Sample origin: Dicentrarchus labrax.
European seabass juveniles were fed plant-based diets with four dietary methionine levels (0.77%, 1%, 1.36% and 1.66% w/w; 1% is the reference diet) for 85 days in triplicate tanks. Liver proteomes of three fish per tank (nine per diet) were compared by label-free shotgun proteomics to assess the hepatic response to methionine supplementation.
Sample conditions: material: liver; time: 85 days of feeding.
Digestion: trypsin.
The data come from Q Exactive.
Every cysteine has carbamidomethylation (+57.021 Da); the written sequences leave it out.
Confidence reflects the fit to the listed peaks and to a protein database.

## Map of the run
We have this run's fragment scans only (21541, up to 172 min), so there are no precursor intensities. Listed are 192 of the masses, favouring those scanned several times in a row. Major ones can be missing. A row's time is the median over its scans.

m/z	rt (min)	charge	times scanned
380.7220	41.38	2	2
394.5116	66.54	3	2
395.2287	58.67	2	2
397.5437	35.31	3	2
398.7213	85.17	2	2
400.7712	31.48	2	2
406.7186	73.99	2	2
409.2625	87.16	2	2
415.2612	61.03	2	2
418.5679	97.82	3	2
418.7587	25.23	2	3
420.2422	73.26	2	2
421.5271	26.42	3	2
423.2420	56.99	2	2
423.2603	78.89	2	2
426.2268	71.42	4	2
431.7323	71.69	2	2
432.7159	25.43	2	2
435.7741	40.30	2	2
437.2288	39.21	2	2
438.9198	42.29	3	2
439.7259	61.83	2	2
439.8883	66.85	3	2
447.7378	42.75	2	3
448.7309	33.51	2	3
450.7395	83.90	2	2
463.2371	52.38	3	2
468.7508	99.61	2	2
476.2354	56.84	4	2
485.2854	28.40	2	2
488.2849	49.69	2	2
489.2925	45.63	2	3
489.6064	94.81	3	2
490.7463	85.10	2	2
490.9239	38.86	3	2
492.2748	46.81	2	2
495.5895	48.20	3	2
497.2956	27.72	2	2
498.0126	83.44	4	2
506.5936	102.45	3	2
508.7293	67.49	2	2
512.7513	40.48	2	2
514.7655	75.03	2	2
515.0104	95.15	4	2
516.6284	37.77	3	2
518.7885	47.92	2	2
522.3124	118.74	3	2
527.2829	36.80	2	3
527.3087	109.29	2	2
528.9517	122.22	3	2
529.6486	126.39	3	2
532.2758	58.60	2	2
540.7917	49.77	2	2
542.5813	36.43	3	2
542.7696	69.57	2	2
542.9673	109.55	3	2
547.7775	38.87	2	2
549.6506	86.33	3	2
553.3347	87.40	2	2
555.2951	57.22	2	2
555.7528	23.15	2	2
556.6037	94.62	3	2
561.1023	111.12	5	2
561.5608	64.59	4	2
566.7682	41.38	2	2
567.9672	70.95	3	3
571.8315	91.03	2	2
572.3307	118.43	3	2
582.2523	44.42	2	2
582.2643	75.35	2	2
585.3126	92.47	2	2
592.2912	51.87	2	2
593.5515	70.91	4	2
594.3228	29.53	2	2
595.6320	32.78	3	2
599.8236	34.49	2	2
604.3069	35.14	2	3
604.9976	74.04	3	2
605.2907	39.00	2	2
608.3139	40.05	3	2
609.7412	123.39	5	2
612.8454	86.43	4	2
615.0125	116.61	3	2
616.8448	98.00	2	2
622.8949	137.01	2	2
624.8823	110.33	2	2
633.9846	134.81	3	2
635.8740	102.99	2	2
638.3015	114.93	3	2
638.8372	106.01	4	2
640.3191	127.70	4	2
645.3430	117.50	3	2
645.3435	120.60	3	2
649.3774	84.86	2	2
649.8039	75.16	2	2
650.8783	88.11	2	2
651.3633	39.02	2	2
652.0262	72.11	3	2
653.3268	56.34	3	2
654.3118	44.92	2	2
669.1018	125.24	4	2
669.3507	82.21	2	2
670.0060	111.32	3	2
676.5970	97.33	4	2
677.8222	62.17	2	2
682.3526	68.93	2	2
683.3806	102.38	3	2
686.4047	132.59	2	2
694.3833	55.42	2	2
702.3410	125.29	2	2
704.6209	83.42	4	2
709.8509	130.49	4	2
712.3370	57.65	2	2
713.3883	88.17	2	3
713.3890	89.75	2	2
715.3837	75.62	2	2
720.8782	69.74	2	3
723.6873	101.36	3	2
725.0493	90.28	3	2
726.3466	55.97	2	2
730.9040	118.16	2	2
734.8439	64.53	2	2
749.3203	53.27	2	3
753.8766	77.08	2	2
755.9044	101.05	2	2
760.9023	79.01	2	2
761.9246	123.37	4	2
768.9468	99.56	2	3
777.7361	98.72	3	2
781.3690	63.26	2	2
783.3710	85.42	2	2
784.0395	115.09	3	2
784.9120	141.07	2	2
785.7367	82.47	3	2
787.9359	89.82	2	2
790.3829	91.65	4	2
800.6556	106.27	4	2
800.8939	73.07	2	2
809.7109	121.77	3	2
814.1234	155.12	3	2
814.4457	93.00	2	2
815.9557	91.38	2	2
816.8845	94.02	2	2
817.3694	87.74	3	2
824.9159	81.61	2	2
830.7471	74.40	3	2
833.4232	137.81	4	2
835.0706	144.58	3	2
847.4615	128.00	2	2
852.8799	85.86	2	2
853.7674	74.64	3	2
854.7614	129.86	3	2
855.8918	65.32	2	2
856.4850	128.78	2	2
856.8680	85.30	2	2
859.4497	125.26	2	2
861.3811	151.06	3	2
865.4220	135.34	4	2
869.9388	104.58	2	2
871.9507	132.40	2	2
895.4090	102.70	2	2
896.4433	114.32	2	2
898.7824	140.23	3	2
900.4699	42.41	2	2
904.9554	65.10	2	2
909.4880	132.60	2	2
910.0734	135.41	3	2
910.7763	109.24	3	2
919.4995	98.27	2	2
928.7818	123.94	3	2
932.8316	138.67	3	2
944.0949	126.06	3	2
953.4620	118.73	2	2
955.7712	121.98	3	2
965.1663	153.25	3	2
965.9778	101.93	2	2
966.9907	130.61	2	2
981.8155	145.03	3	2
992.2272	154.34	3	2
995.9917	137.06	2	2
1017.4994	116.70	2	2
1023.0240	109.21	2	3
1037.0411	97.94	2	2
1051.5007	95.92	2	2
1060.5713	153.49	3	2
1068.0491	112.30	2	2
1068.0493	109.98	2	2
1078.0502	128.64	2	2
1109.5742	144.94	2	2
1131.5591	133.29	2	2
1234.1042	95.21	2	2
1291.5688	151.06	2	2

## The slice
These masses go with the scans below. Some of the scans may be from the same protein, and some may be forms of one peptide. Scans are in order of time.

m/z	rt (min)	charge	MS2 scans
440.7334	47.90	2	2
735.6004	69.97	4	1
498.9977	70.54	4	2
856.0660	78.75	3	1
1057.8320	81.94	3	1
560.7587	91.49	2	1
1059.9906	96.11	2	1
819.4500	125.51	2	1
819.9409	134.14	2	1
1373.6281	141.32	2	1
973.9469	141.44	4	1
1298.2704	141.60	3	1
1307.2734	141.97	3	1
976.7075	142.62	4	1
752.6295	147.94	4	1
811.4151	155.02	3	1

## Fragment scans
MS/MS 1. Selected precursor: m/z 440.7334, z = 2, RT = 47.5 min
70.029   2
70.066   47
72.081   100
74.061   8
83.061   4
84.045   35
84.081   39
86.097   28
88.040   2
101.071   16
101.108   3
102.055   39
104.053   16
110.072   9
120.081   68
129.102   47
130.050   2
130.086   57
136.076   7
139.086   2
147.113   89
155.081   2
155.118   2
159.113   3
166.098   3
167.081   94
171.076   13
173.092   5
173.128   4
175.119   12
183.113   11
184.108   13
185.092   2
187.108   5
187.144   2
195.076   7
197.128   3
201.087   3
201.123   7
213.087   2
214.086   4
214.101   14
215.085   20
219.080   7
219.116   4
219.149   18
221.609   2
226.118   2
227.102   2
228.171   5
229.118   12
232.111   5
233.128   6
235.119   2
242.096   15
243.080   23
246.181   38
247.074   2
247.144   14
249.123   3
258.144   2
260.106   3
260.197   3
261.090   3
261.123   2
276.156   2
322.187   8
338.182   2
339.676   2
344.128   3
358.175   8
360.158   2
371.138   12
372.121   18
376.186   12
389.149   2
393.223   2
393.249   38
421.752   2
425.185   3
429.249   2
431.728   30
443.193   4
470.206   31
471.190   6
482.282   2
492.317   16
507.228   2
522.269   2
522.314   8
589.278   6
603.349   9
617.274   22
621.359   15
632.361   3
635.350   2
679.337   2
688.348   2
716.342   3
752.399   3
Ranking:
  QMEVFVK (confidence 99%)
Assigned peaks:
V immonium 72.081
E-H2O immonium 84.045
K-NH3 immonium 84.081
a1 101.071
K immonium 101.108
E immonium 102.055
M immonium 104.053
F immonium 120.081
y1-H2O 129.102
y1-NH3 130.086
y1 147.113
internal EV-CO 201.123
internal VF-CO 219.149
y2-H2O 228.171
internal EV 229.118
a2 232.111
b2-H2O 242.096
b2-NH3 243.080
y2 246.181
internal VF 247.144
b2 260.106
internal ME 261.090
internal EVF-H2O 358.175
internal MEV 360.158
b3-H2O 371.138
b3-NH3 372.121
internal EVF 376.186
b3 389.149
y3 393.249
p-H2O^2 431.728
b4-H2O 470.206
b4-NH3 471.190
y4 492.317
internal MEVF 507.228
y5-H2O 603.349
b5-H2O 617.274
y5 621.359
b6-H2O 716.342
y6 752.399

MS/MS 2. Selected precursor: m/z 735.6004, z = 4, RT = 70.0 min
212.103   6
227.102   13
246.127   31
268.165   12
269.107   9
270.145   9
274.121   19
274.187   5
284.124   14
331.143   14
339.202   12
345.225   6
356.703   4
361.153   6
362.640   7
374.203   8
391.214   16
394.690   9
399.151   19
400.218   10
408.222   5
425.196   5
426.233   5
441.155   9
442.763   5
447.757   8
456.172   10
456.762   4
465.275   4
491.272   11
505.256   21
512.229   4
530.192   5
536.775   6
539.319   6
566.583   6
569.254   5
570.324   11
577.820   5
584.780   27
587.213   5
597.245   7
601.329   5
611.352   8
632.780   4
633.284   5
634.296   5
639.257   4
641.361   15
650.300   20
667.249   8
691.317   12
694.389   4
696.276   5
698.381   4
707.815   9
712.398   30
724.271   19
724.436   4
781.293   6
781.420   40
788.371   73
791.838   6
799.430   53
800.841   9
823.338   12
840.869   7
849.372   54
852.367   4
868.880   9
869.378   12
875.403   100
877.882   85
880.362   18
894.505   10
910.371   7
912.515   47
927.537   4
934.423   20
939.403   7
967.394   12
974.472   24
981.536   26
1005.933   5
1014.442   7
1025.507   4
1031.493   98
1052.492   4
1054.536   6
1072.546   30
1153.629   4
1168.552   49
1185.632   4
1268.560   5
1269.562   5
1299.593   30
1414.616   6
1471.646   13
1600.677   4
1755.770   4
Ranking:
  TSGKPVAASLCIGPEGDMHGVSPGECAVR (confidence 99%)
Assigned peaks:
internal PE 227.102
internal LC-CO 246.127
internal PVA 268.165
internal MH 269.107
internal LC 274.121
y2 274.187
internal GPE 284.124
internal CIG 331.143
internal PVAA 339.202
y3 345.225
b8^2 356.703
internal SLC 361.153
b4 374.203
b9-H2O^2 391.214
y7^2 394.690
internal PEGD 399.151
b9^2 400.218
internal MHGV 425.196
internal PVAAS 426.233
internal GDMH 441.155
b10-H2O^2 447.757
b10^2 456.762
y4 505.256
internal PEGDM 530.192
b11^2 536.775
internal PVAASL 539.319
y16^3 566.583
b6 570.324
y11^2 584.780
y5 634.296
b7 641.361
y12^2 650.300
internal PEGDMH 667.249
y6 691.317
b8-H2O 694.389
y13^2 707.815
b8 712.398
b9-H2O 781.420
y7 788.371
y15-H2O^2 791.838
b9 799.430
y15^2 800.841
y16^2 849.372
y17-H2O^2 868.880
y17-H2O^2 iso1 869.378
y8 875.403
y17^2 877.882
b10-H2O 894.505
b10 912.515
y18^2 934.423
y9 974.472
y19-NH3^2 1005.933
y19^2 1014.442
y10 1031.493
b11-H2O 1054.536
b11 1072.546
y11 1168.552
b12 1185.632
y12 1299.593
y13 1414.616
y14 1471.646
y15 1600.677

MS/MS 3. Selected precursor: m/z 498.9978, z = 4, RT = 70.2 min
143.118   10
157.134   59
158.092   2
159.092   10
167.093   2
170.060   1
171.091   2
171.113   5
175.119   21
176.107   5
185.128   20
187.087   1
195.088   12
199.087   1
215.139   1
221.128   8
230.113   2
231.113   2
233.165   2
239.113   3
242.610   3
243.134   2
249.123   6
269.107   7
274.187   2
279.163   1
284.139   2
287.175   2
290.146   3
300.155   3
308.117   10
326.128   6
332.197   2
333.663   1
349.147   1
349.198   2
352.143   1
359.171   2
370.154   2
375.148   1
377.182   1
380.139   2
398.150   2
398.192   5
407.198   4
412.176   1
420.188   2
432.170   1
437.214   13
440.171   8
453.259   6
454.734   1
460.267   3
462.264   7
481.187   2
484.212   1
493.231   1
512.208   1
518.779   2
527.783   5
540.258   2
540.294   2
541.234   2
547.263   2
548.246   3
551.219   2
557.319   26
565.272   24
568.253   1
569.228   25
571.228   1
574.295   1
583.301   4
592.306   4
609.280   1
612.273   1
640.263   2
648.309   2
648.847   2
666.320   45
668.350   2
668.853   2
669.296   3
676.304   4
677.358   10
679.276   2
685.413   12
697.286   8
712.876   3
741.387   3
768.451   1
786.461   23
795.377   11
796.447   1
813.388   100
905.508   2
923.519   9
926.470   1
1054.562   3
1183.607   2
Ranking:
  HGMWGAGLEMHTKPWVR (confidence 99%)
Assigned peaks:
y1-NH3 158.092
W immonium 159.092
a2 167.093
y1 175.119
b2 195.088
y2 274.187
y4^2 279.163
internal GLE 300.155
b3-H2O 308.117
b3 326.128
b7^2 349.147
internal MHT-H2O 352.143
internal MHT 370.154
internal GMW 375.148
internal EMH-H2O 380.139
internal EMH 398.150
internal GMWG 432.170
y7-H2O^2 453.259
y3 460.267
y7^2 462.264
a4 484.212
b4 512.208
y8-H2O^2 518.779
y8^2 527.783
y4-NH3 540.294
a5 541.234
b5-H2O 551.219
y4 557.319
b5 569.228
y9-H2O^2 583.301
y9^2 592.306
a6 612.273
b6 640.263
y10^2 648.847
y11-H2O^2 668.350
y11-H2O^2 iso1 668.853
a7 669.296
y11^2 677.358
b7-H2O 679.276
y5 685.413
b7 697.286
y12^2 712.876
y13^2 741.387
y6-H2O 768.451
y6 786.461
y7-H2O 905.508
y7 923.519
y8 1054.562
y9 1183.607

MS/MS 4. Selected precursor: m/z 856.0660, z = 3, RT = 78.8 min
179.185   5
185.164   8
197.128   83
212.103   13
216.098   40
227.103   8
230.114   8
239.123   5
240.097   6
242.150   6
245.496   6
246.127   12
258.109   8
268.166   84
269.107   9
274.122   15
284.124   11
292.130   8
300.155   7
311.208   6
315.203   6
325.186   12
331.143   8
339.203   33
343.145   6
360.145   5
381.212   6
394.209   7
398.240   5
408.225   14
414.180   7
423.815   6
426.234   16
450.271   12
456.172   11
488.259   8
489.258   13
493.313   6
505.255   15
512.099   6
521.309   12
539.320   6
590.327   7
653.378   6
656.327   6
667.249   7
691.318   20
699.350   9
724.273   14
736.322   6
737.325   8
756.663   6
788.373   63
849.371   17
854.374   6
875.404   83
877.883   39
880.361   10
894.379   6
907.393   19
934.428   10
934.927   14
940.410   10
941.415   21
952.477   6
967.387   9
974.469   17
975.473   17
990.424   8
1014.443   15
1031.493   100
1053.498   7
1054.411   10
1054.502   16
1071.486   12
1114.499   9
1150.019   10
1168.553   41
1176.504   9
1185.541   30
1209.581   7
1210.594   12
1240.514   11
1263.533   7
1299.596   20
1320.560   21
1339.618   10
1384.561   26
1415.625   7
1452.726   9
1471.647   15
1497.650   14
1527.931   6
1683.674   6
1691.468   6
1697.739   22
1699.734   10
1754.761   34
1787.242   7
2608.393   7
Compared with scan 2, this peptide measures about 373.20 Da lighter. The peaks in common include that scan's y10, y11, y12, y14, y16^2, y17^2, y18^2 and y19^2. Moved by the same mass: that scan's b6 to 197.128 (b2 here), b7 to 268.166 (b3 here), b8 to 339.203 (b4 here), b9 to 426.234 (b5 here), b10 to 539.320 (b6 here).
Ranking:
  PVAASLCIGPEGDMHGVSPGECAVR (confidence 99%)
Assigned peaks:
b2 197.128
internal AAS-H2O 212.103
internal PE 227.103
internal AAS 230.114
internal VAA 242.150
internal LC-CO 246.127
b3 268.166
internal MH 269.107
internal LC 274.122
internal GPE 284.124
a4 311.208
internal CIG 331.143
b4 339.203
a5 398.240
b5-H2O 408.225
b5 426.234
y4 505.255
b6-H2O 521.309
b6 539.320
internal PEGDMH 667.249
y6 691.318
b7 699.350
y14^2 736.322
y7 788.373
y16^2 849.371
y8 875.404
y17^2 877.883
y18^2 934.428
y18^2 iso1 934.927
y9 974.469
y9 iso1 975.473
y19^2 1014.443
y10 1031.493
y21^2 1114.499
y22^2 1150.019
y11 1168.553
y23^2 1185.541
y12 1299.596
y14 1471.647
y16 1697.739
y17 1754.761

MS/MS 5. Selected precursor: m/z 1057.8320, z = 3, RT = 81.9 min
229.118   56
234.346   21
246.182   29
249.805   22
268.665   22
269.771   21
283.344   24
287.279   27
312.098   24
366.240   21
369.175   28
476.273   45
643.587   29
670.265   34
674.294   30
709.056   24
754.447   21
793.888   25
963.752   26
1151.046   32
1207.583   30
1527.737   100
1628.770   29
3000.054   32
Ranking:
  EVASEGDALVAGGVCQTPSYLSCKSETEVK (confidence 60%)
  another sequence or form (confidence 40%)
Assigned peaks:
b2 229.118
y2 246.182
b4-H2O 369.175
y4 476.273
b7-H2O 670.265
y13 1527.737
y14 1628.770

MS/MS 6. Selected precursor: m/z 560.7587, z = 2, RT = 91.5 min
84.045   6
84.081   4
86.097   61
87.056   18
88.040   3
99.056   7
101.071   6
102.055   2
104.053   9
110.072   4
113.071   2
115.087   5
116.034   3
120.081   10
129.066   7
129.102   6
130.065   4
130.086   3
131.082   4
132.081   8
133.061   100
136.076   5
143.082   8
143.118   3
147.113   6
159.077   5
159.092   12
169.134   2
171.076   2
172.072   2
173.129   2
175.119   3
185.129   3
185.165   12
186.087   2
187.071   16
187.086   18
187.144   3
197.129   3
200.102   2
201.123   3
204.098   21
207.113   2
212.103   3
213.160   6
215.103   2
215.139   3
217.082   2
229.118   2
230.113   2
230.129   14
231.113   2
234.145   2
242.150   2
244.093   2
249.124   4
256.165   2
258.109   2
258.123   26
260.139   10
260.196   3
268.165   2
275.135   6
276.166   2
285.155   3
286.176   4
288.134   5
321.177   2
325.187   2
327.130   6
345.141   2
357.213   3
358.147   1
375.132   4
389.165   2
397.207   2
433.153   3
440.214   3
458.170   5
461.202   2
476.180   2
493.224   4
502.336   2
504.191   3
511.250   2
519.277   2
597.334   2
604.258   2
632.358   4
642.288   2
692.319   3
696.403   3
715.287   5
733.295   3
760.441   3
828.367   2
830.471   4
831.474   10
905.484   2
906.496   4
Ranking:
  AWMDQTIAAN (confidence 99%)
Assigned peaks:
Q-NH3 immonium 84.045
L/I immonium 86.097
N immonium 87.056
D immonium 88.040
Q immonium 101.071
M immonium 104.053
internal AA-CO 115.087
y1-NH3 116.034
y1 133.061
internal AA 143.082
W immonium 159.092
internal IA 185.129
y2-H2O 186.087
y2-NH3 187.071
internal TI-CO 187.144
internal TI-H2O 197.129
y2 204.098
internal QT-H2O 212.103
internal TI 215.139
internal QT 230.113
a2 230.129
internal DQ 244.093
internal IAA 256.165
y3-NH3 258.109
b2 258.123
internal TIA-H2O 268.165
y3 275.135
internal TIA 286.176
internal DQT-H2O 327.130
internal DQT 345.141
internal TIAA 357.213
internal MDQ 375.132
b3 389.165
internal WMD 433.153
internal MDQT 476.180
b4 504.191
b6-H2O 715.287
b6 733.295
b7-H2O 828.367

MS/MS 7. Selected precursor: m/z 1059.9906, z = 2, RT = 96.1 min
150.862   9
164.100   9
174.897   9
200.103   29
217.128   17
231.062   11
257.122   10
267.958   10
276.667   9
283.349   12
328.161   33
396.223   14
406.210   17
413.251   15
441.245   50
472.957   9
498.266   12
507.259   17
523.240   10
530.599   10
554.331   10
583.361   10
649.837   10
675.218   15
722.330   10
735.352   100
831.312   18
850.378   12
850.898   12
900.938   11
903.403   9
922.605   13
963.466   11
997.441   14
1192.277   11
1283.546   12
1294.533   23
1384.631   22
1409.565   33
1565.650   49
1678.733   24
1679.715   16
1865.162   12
Ranking:
  AGAQIIGVN(deam)CHFDPMTCVK (confidence 99%)
Assigned peaks:
b3 200.103
internal GAQ 257.122
b4 328.161
y3 406.210
a5 413.251
b5 441.245
y4 507.259
b6 554.331
y6 735.352
y7 850.378
y8 997.441
y10 1294.533
b13 1384.631
y11 1409.565
y13 1565.650
y14 1678.733

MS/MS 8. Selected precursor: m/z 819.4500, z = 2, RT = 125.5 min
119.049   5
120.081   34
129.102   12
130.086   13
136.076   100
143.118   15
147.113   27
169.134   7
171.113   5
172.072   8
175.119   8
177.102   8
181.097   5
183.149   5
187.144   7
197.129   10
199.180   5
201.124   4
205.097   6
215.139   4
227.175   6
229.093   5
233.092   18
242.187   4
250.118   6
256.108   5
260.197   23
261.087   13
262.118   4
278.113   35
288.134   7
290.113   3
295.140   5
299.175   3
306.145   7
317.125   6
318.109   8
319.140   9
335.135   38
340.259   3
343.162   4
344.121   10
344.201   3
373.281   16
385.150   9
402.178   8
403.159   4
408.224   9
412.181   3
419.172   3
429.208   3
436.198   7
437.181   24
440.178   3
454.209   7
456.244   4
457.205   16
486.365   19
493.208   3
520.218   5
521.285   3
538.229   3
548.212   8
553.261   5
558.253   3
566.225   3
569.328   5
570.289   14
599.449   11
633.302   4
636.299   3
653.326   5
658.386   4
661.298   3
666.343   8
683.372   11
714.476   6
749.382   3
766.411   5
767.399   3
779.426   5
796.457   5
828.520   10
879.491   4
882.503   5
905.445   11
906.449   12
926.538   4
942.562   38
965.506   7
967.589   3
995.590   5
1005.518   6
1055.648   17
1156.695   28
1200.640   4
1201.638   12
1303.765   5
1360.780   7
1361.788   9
Ranking:
  YNGFTINNDILLIK (confidence 99%)
Assigned peaks:
F immonium 120.081
y1-H2O 129.102
y1-NH3 130.086
Y immonium 136.076
y1 147.113
internal NG 172.072
internal GF-CO 177.102
internal TI-CO 187.144
internal TI-H2O 197.129
internal GF 205.097
internal TI 215.139
internal NN 229.093
y2-H2O 242.187
a2 250.118
y2 260.197
b2-NH3 261.087
b2 278.113
internal GFT-H2O 288.134
internal GFT 306.145
b3-H2O 317.125
b3-NH3 318.109
internal NGF 319.140
b3 335.135
internal ILL 340.259
internal NDI 343.162
internal NND 344.121
y3 373.281
internal NDIL 456.244
internal INND 457.205
y4 486.365
b5-NH3 566.225
y5 599.449
y6 714.476
y7 828.520
y8 942.562
y9 1055.648
y10 1156.695
y11 1303.765
y12 1360.780
y12 iso1 1361.788
Another precursor seems to contribute: LLREELQLLQEQGSYVGEVVR, charge 3, m/z 820.11; its peaks: y1 175.119, b2 227.175, y6 658.386, b7 882.503, y9 965.506, b8 995.590

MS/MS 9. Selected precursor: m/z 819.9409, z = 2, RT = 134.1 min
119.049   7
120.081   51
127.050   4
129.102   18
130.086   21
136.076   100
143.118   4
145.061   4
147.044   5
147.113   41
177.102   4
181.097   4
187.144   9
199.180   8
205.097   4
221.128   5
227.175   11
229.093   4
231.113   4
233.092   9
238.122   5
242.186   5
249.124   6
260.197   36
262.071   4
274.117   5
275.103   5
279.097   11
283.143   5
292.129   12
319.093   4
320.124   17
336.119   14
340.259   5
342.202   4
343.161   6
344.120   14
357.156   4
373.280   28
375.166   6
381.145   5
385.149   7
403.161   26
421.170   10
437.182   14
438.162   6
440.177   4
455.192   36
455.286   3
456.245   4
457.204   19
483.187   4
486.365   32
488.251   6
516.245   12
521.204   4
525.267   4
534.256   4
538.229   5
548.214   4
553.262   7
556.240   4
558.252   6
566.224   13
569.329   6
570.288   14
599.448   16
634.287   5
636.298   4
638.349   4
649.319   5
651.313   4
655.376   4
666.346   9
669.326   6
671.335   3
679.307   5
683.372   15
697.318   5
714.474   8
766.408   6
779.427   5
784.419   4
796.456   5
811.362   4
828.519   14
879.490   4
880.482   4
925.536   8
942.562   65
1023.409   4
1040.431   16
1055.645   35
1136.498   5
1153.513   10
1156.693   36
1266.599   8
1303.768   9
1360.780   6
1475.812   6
Relative to scan 8, the neutral mass is about 0.98 Da heavier. The peaks in common include scan 8's y5, y6, y7, y8, y9, y10, y11 and y12. Moved by the same mass: scan 8's b2 to 279.097, b3 to 336.119.
Ranking:
  YN(deam)GFTINNDILLIK (confidence 98%)
Assigned peaks:
F immonium 120.081
y1-H2O 129.102
y1-NH3 130.086
Y immonium 136.076
y1 147.113
internal GF-CO 177.102
internal IL-CO 199.180
internal GF 205.097
internal FT-CO 221.128
internal IL 227.175
internal NN 229.093
internal FT-H2O 231.113
y2-H2O 242.186
internal FT 249.124
y2 260.197
b2-NH3 262.071
b2 279.097
b3-NH3 319.093
internal N(deam)GF 320.124
b3 336.119
internal ILL 340.259
internal DIL 342.202
internal NDI 343.161
internal NND 344.120
y3 373.280
internal N(deam)GFT 421.170
a4 455.192
internal DILL 455.286
internal NDIL 456.245
internal INND 457.204
b4 483.187
y4 486.365
b5-H2O 566.224
y5 599.448
a6 669.326
b6-H2O 679.307
b6 697.318
y6 714.474
b7 811.362
y7 828.519
y8-NH3 925.536
y8 942.562
b9-NH3 1023.409
b9 1040.431
y9 1055.645
b10-NH3 1136.498
b10 1153.513
y10 1156.693
b11 1266.599
y11 1303.768
y12 1360.780
y13 1475.812

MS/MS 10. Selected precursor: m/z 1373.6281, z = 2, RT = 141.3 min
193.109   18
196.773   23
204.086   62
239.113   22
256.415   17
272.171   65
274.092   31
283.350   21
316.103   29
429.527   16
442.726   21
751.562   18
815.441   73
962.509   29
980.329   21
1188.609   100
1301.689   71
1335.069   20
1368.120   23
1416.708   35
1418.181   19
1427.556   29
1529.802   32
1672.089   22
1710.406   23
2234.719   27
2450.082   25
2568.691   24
Ranking:
  HTPDCNCQGFIDLPEFPFGLEPR (confidence 90%)
Assigned peaks:
b2 239.113
y2 272.171
y7 815.441
y8 962.509
y10 1188.609
y11 1301.689
y12 1416.708
b12-H2O 1427.556
y13 1529.802

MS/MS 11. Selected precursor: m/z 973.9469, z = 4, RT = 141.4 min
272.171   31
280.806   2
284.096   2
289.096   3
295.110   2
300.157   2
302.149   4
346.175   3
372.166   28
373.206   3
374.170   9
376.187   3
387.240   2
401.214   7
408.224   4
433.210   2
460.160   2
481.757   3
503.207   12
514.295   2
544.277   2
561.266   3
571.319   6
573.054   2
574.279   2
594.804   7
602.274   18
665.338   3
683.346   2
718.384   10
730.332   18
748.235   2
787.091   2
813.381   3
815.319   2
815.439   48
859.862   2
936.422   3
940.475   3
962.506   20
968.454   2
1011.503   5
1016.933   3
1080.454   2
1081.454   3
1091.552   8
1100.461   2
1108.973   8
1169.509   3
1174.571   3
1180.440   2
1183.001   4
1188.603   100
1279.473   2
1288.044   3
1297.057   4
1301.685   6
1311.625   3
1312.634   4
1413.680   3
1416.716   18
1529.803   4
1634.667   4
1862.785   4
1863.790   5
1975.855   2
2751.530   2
Ranking:
  AHYMVQPLAYHTPDCSCQGFIDLPEFPFGLEPR (confidence 90%)
Assigned peaks:
y2 272.171
internal CQ 289.096
internal YM 295.110
internal GLE 300.157
internal PFG 302.149
b3 372.166
internal PEF 374.170
internal FID 376.187
y3 401.214
y7^2 408.224
internal GFID 433.210
y8^2 481.757
b4 503.207
y4 514.295
internal PFGLE 544.277
y5 571.319
a5 574.279
y10^2 594.804
b5 602.274
internal PLAYHT 683.346
y6 718.384
b6 730.332
internal PDCSCQ 748.235
y7 815.439
b16^2 936.422
b8 940.475
y8 962.506
b9 1011.503
b18^2 1080.454
y9 1091.552
b19-NH3^2 1100.461
b19^2 1108.973
b10 1174.571
y10 1188.603
b22-NH3^2 1288.044
y11 1301.685
b11 1311.625
b11 iso1 1312.634
y12 1416.716
y13 1529.803

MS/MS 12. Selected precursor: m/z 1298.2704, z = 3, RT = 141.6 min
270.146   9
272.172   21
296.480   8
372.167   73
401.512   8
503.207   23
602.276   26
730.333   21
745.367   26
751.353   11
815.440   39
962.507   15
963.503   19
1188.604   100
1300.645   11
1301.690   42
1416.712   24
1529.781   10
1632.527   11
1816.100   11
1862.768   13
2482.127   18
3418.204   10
The same neutral mass as scan 11, at another charge and at about the same time. Recurring here: scan 11's b5, b6, y2, y7, y8, y10, y11 and y12.
Ranking:
  AHYMVQPLAYHTPDCSCQGFIDLPEFPFGLEPR (confidence 90%)
Assigned peaks:
y2 272.172
b3 372.167
b4 503.207
b5 602.276
b6 730.333
y7 815.440
y8 962.507
y10 1188.604
y11 1301.690
y12 1416.712

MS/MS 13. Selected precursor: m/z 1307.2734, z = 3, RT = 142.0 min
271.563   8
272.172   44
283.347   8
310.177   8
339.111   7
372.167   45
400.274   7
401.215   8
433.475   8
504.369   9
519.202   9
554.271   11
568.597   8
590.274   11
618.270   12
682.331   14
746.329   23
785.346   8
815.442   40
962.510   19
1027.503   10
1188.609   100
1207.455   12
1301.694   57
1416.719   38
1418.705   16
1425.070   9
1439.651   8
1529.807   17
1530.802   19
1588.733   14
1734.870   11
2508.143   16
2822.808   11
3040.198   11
Against scan 10, the neutral mass is about 1173.56 Da heavier. Shared peaks include scan 10's y2, y7, y8, y10, y11, y12 and y13.
Ranking:
  AHYM(ox)VQPLAFHTPDCNCQGFIDLPEFPFGLEPR (confidence 90%)
Assigned peaks:
y2 272.172
b3 372.167
y3 401.215
b4 519.202
b5-CH4SO 554.271
a5 590.274
b5 618.270
b6-CH4SO 682.331
b6 746.329
y7 815.442
y8 962.510
b9 1027.503
y10 1188.609
y11 1301.694
y12 1416.719
y13 1529.807
y13 iso1 1530.802
y21 2508.143

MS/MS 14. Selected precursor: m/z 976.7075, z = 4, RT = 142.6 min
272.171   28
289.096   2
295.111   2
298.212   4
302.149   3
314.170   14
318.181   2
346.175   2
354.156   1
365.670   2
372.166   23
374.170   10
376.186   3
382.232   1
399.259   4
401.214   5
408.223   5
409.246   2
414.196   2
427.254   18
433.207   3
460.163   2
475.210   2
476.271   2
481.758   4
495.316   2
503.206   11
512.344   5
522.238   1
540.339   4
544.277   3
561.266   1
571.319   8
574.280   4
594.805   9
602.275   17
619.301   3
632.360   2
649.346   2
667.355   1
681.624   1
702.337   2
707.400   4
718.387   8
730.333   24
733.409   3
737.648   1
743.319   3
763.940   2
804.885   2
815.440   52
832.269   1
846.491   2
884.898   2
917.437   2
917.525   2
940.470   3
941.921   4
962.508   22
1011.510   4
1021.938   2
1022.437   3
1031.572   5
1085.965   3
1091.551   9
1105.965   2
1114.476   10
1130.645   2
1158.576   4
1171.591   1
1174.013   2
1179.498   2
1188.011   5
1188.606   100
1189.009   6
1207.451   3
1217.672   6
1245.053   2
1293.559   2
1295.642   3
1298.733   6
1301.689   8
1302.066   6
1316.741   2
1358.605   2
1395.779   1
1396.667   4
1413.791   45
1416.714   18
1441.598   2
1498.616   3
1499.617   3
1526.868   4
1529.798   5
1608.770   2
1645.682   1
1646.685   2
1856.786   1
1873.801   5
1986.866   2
Against scan 13, the neutral mass is about 16.00 Da lighter. Shared peaks include that scan's y2, y3, y7, y8, y10, y11, y12 and y13. Shifted by that mass: scan 13's b4 to 503.206, b5 to 602.275, b6 to 730.333, b9 to 1011.510.
Ranking:
  AHYMVQPLAFHTPDCNCQGFIDLPEFPFGLEPR (confidence 99%)
Assigned peaks:
y2 272.171
internal CQ 289.096
internal YM 295.111
internal PFG 302.149
internal GFI 318.181
b3-H2O 354.156
b6^2 365.670
b3 372.166
internal PEF 374.170
internal FID 376.186
y3 401.214
y7^2 408.223
b7^2 414.196
internal GFID 433.207
internal NCQG 460.163
a4 475.210
y8^2 481.758
b4 503.206
internal YMVQ 522.238
internal PFGLE 544.277
y5 571.319
a5 574.280
y10^2 594.805
b5 602.275
internal PLAFHT 667.355
b17^3 681.624
a6 702.337
y6 718.387
b6 730.333
b19^3 743.319
b14^2 804.885
y7 815.440
b15^2 884.898
b8 940.470
b16^2 941.921
y8 962.508
b9 1011.510
b17^2 1021.938
b17^2 iso1 1022.437
b18^2 1085.965
y9 1091.551
b19-NH3^2 1105.965
b19^2 1114.476
b10 1158.576
b20-NH3^2 1179.498
b20^2 1188.011
y10 1188.606
b22-NH3^2 1293.559
b11 1295.642
y11 1301.689
b22^2 1302.066
b23^2 1358.605
y12 1416.714
y13 1529.798
b14 1608.770

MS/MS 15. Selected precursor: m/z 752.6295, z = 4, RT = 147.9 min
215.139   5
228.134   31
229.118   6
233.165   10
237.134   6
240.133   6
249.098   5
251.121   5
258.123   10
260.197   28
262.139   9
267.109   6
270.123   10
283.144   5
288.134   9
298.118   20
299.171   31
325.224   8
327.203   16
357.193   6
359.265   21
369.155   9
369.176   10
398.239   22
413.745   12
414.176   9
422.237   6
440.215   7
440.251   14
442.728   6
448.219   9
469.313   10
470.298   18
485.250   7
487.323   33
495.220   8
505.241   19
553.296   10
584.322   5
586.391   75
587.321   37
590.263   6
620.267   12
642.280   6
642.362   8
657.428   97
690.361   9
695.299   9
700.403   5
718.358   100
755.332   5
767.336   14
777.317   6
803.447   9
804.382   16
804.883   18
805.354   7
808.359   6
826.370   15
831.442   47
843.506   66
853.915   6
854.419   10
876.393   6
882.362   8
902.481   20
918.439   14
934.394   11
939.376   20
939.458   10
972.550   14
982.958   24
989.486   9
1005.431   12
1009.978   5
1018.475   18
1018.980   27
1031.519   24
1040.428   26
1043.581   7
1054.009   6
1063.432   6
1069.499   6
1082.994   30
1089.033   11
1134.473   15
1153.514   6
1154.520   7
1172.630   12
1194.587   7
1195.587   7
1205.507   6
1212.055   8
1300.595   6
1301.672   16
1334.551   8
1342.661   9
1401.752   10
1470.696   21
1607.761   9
Ranking:
  KDVDFLIAEYFEHVEEAEWAVQVLK (confidence 99%)
Assigned peaks:
y2 260.197
internal AVQ 299.171
internal VQV 327.203
y3 359.265
internal AVQV 398.239
y7-NH3^2 413.745
internal FEH 414.176
b4-H2O 440.215
y4-H2O 469.313
y4-NH3 470.298
internal WAVQ 485.250
y4 487.323
internal EHVE 495.220
y5 586.391
y6 657.428
b6 718.358
b13^2 804.382
b13^2 iso1 804.883
b7 831.442
y7 843.506
b14^2 853.915
b14^2 iso1 854.419
b8 902.481
b15^2 918.439
y8 972.550
b16^2 982.958
b17-NH3^2 1009.978
b17^2 1018.475
b17^2 iso1 1018.980
b9 1031.519
y9 1043.581
b18^2 1082.994
y18^2 1089.033
y10 1172.630
b10 1194.587
b10 iso1 1195.587
y11 1301.672
b12 1470.696
b13 1607.761

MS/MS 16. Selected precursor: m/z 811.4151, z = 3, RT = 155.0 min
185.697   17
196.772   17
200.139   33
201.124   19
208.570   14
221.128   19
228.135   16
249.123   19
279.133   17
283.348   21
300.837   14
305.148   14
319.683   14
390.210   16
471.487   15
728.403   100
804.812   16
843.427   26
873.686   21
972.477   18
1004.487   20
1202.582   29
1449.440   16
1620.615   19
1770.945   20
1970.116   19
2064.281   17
Ranking:
  NIFQMLQELLVMEDPLQSQR (confidence 90%)
Assigned peaks:
a2 200.139
b2 228.135
y3 390.210
y6 728.403
y7 843.427
y8 972.477
b8 1004.487
y10 1202.582

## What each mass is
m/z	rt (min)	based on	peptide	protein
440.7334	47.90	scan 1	QMEVFVK	Hcy-binding domain-containing protein (A0A8C4IDY6)
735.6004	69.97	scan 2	TSGKPVAASLCIGPEGDMHGVSPGECAVR	Hcy-binding domain-containing protein (A0A8C4IDY6)
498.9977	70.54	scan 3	HGMWGAGLEMHTKPWVR	Hcy-binding domain-containing protein (A0A8C4IDY6)
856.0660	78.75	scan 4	PVAASLCIGPEGDMHGVSPGECAVR	Hcy-binding domain-containing protein (A0A8C4IDY6)
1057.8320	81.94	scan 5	EVASEGDALVAGGVCQTPSYLSCKSETEVK (uncertain)	Hcy-binding domain-containing protein (A0A8C4IDY6), if the peptide is right
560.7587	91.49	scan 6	AWMDQTIAAN	chymotrypsin (A0A8C4GRJ5)
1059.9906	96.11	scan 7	AGAQIIGVN(deam)CHFDPMTCVK	Hcy-binding domain-containing protein (A0A8C4IDY6)
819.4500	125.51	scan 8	YNGFTINNDILLIK	chymotrypsin (A0A8C4GRJ5)
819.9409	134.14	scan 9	YN(deam)GFTINNDILLIK	chymotrypsin (A0A8C4GRJ5)
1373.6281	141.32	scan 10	HTPDCNCQGFIDLPEFPFGLEPR	Hcy-binding domain-containing protein (A0A8C4IDY6)
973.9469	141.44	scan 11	AHYMVQPLAYHTPDCSCQGFIDLPEFPFGLEPR	a variant or close relative of Hcy-binding domain-containing protein (A0A8C4IDY6)
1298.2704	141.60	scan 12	AHYMVQPLAYHTPDCSCQGFIDLPEFPFGLEPR	a variant or close relative of Hcy-binding domain-containing protein (A0A8C4IDY6)
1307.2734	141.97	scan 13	AHYM(ox)VQPLAFHTPDCNCQGFIDLPEFPFGLEPR	Hcy-binding domain-containing protein (A0A8C4IDY6)
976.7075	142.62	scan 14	AHYMVQPLAFHTPDCNCQGFIDLPEFPFGLEPR	Hcy-binding domain-containing protein (A0A8C4IDY6)
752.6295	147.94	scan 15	KDVDFLIAEYFEHVEEAEWAVQVLK	a variant or close relative of Hcy-binding domain-containing protein (A0A8C4IDY6)
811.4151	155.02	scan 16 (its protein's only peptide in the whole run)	NIFQMLQELLVMEDPLQSQR	usp24 (rests on one peptide)

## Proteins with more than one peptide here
- Scans 1, 2, 3, 4, 7, 10, 11, 12, 13, 14 and 15: 9 peptides of Hcy-binding domain-containing protein (A0A8C4IDY6) or of its close relatives. Scan 5 may belong here too.
- Scans 6, 8 and 9: 2 peptides of chymotrypsin (LOC127351039, A0A8C4GRJ5). These scans cover residues 112-125 and 254-263 of its 263 residues.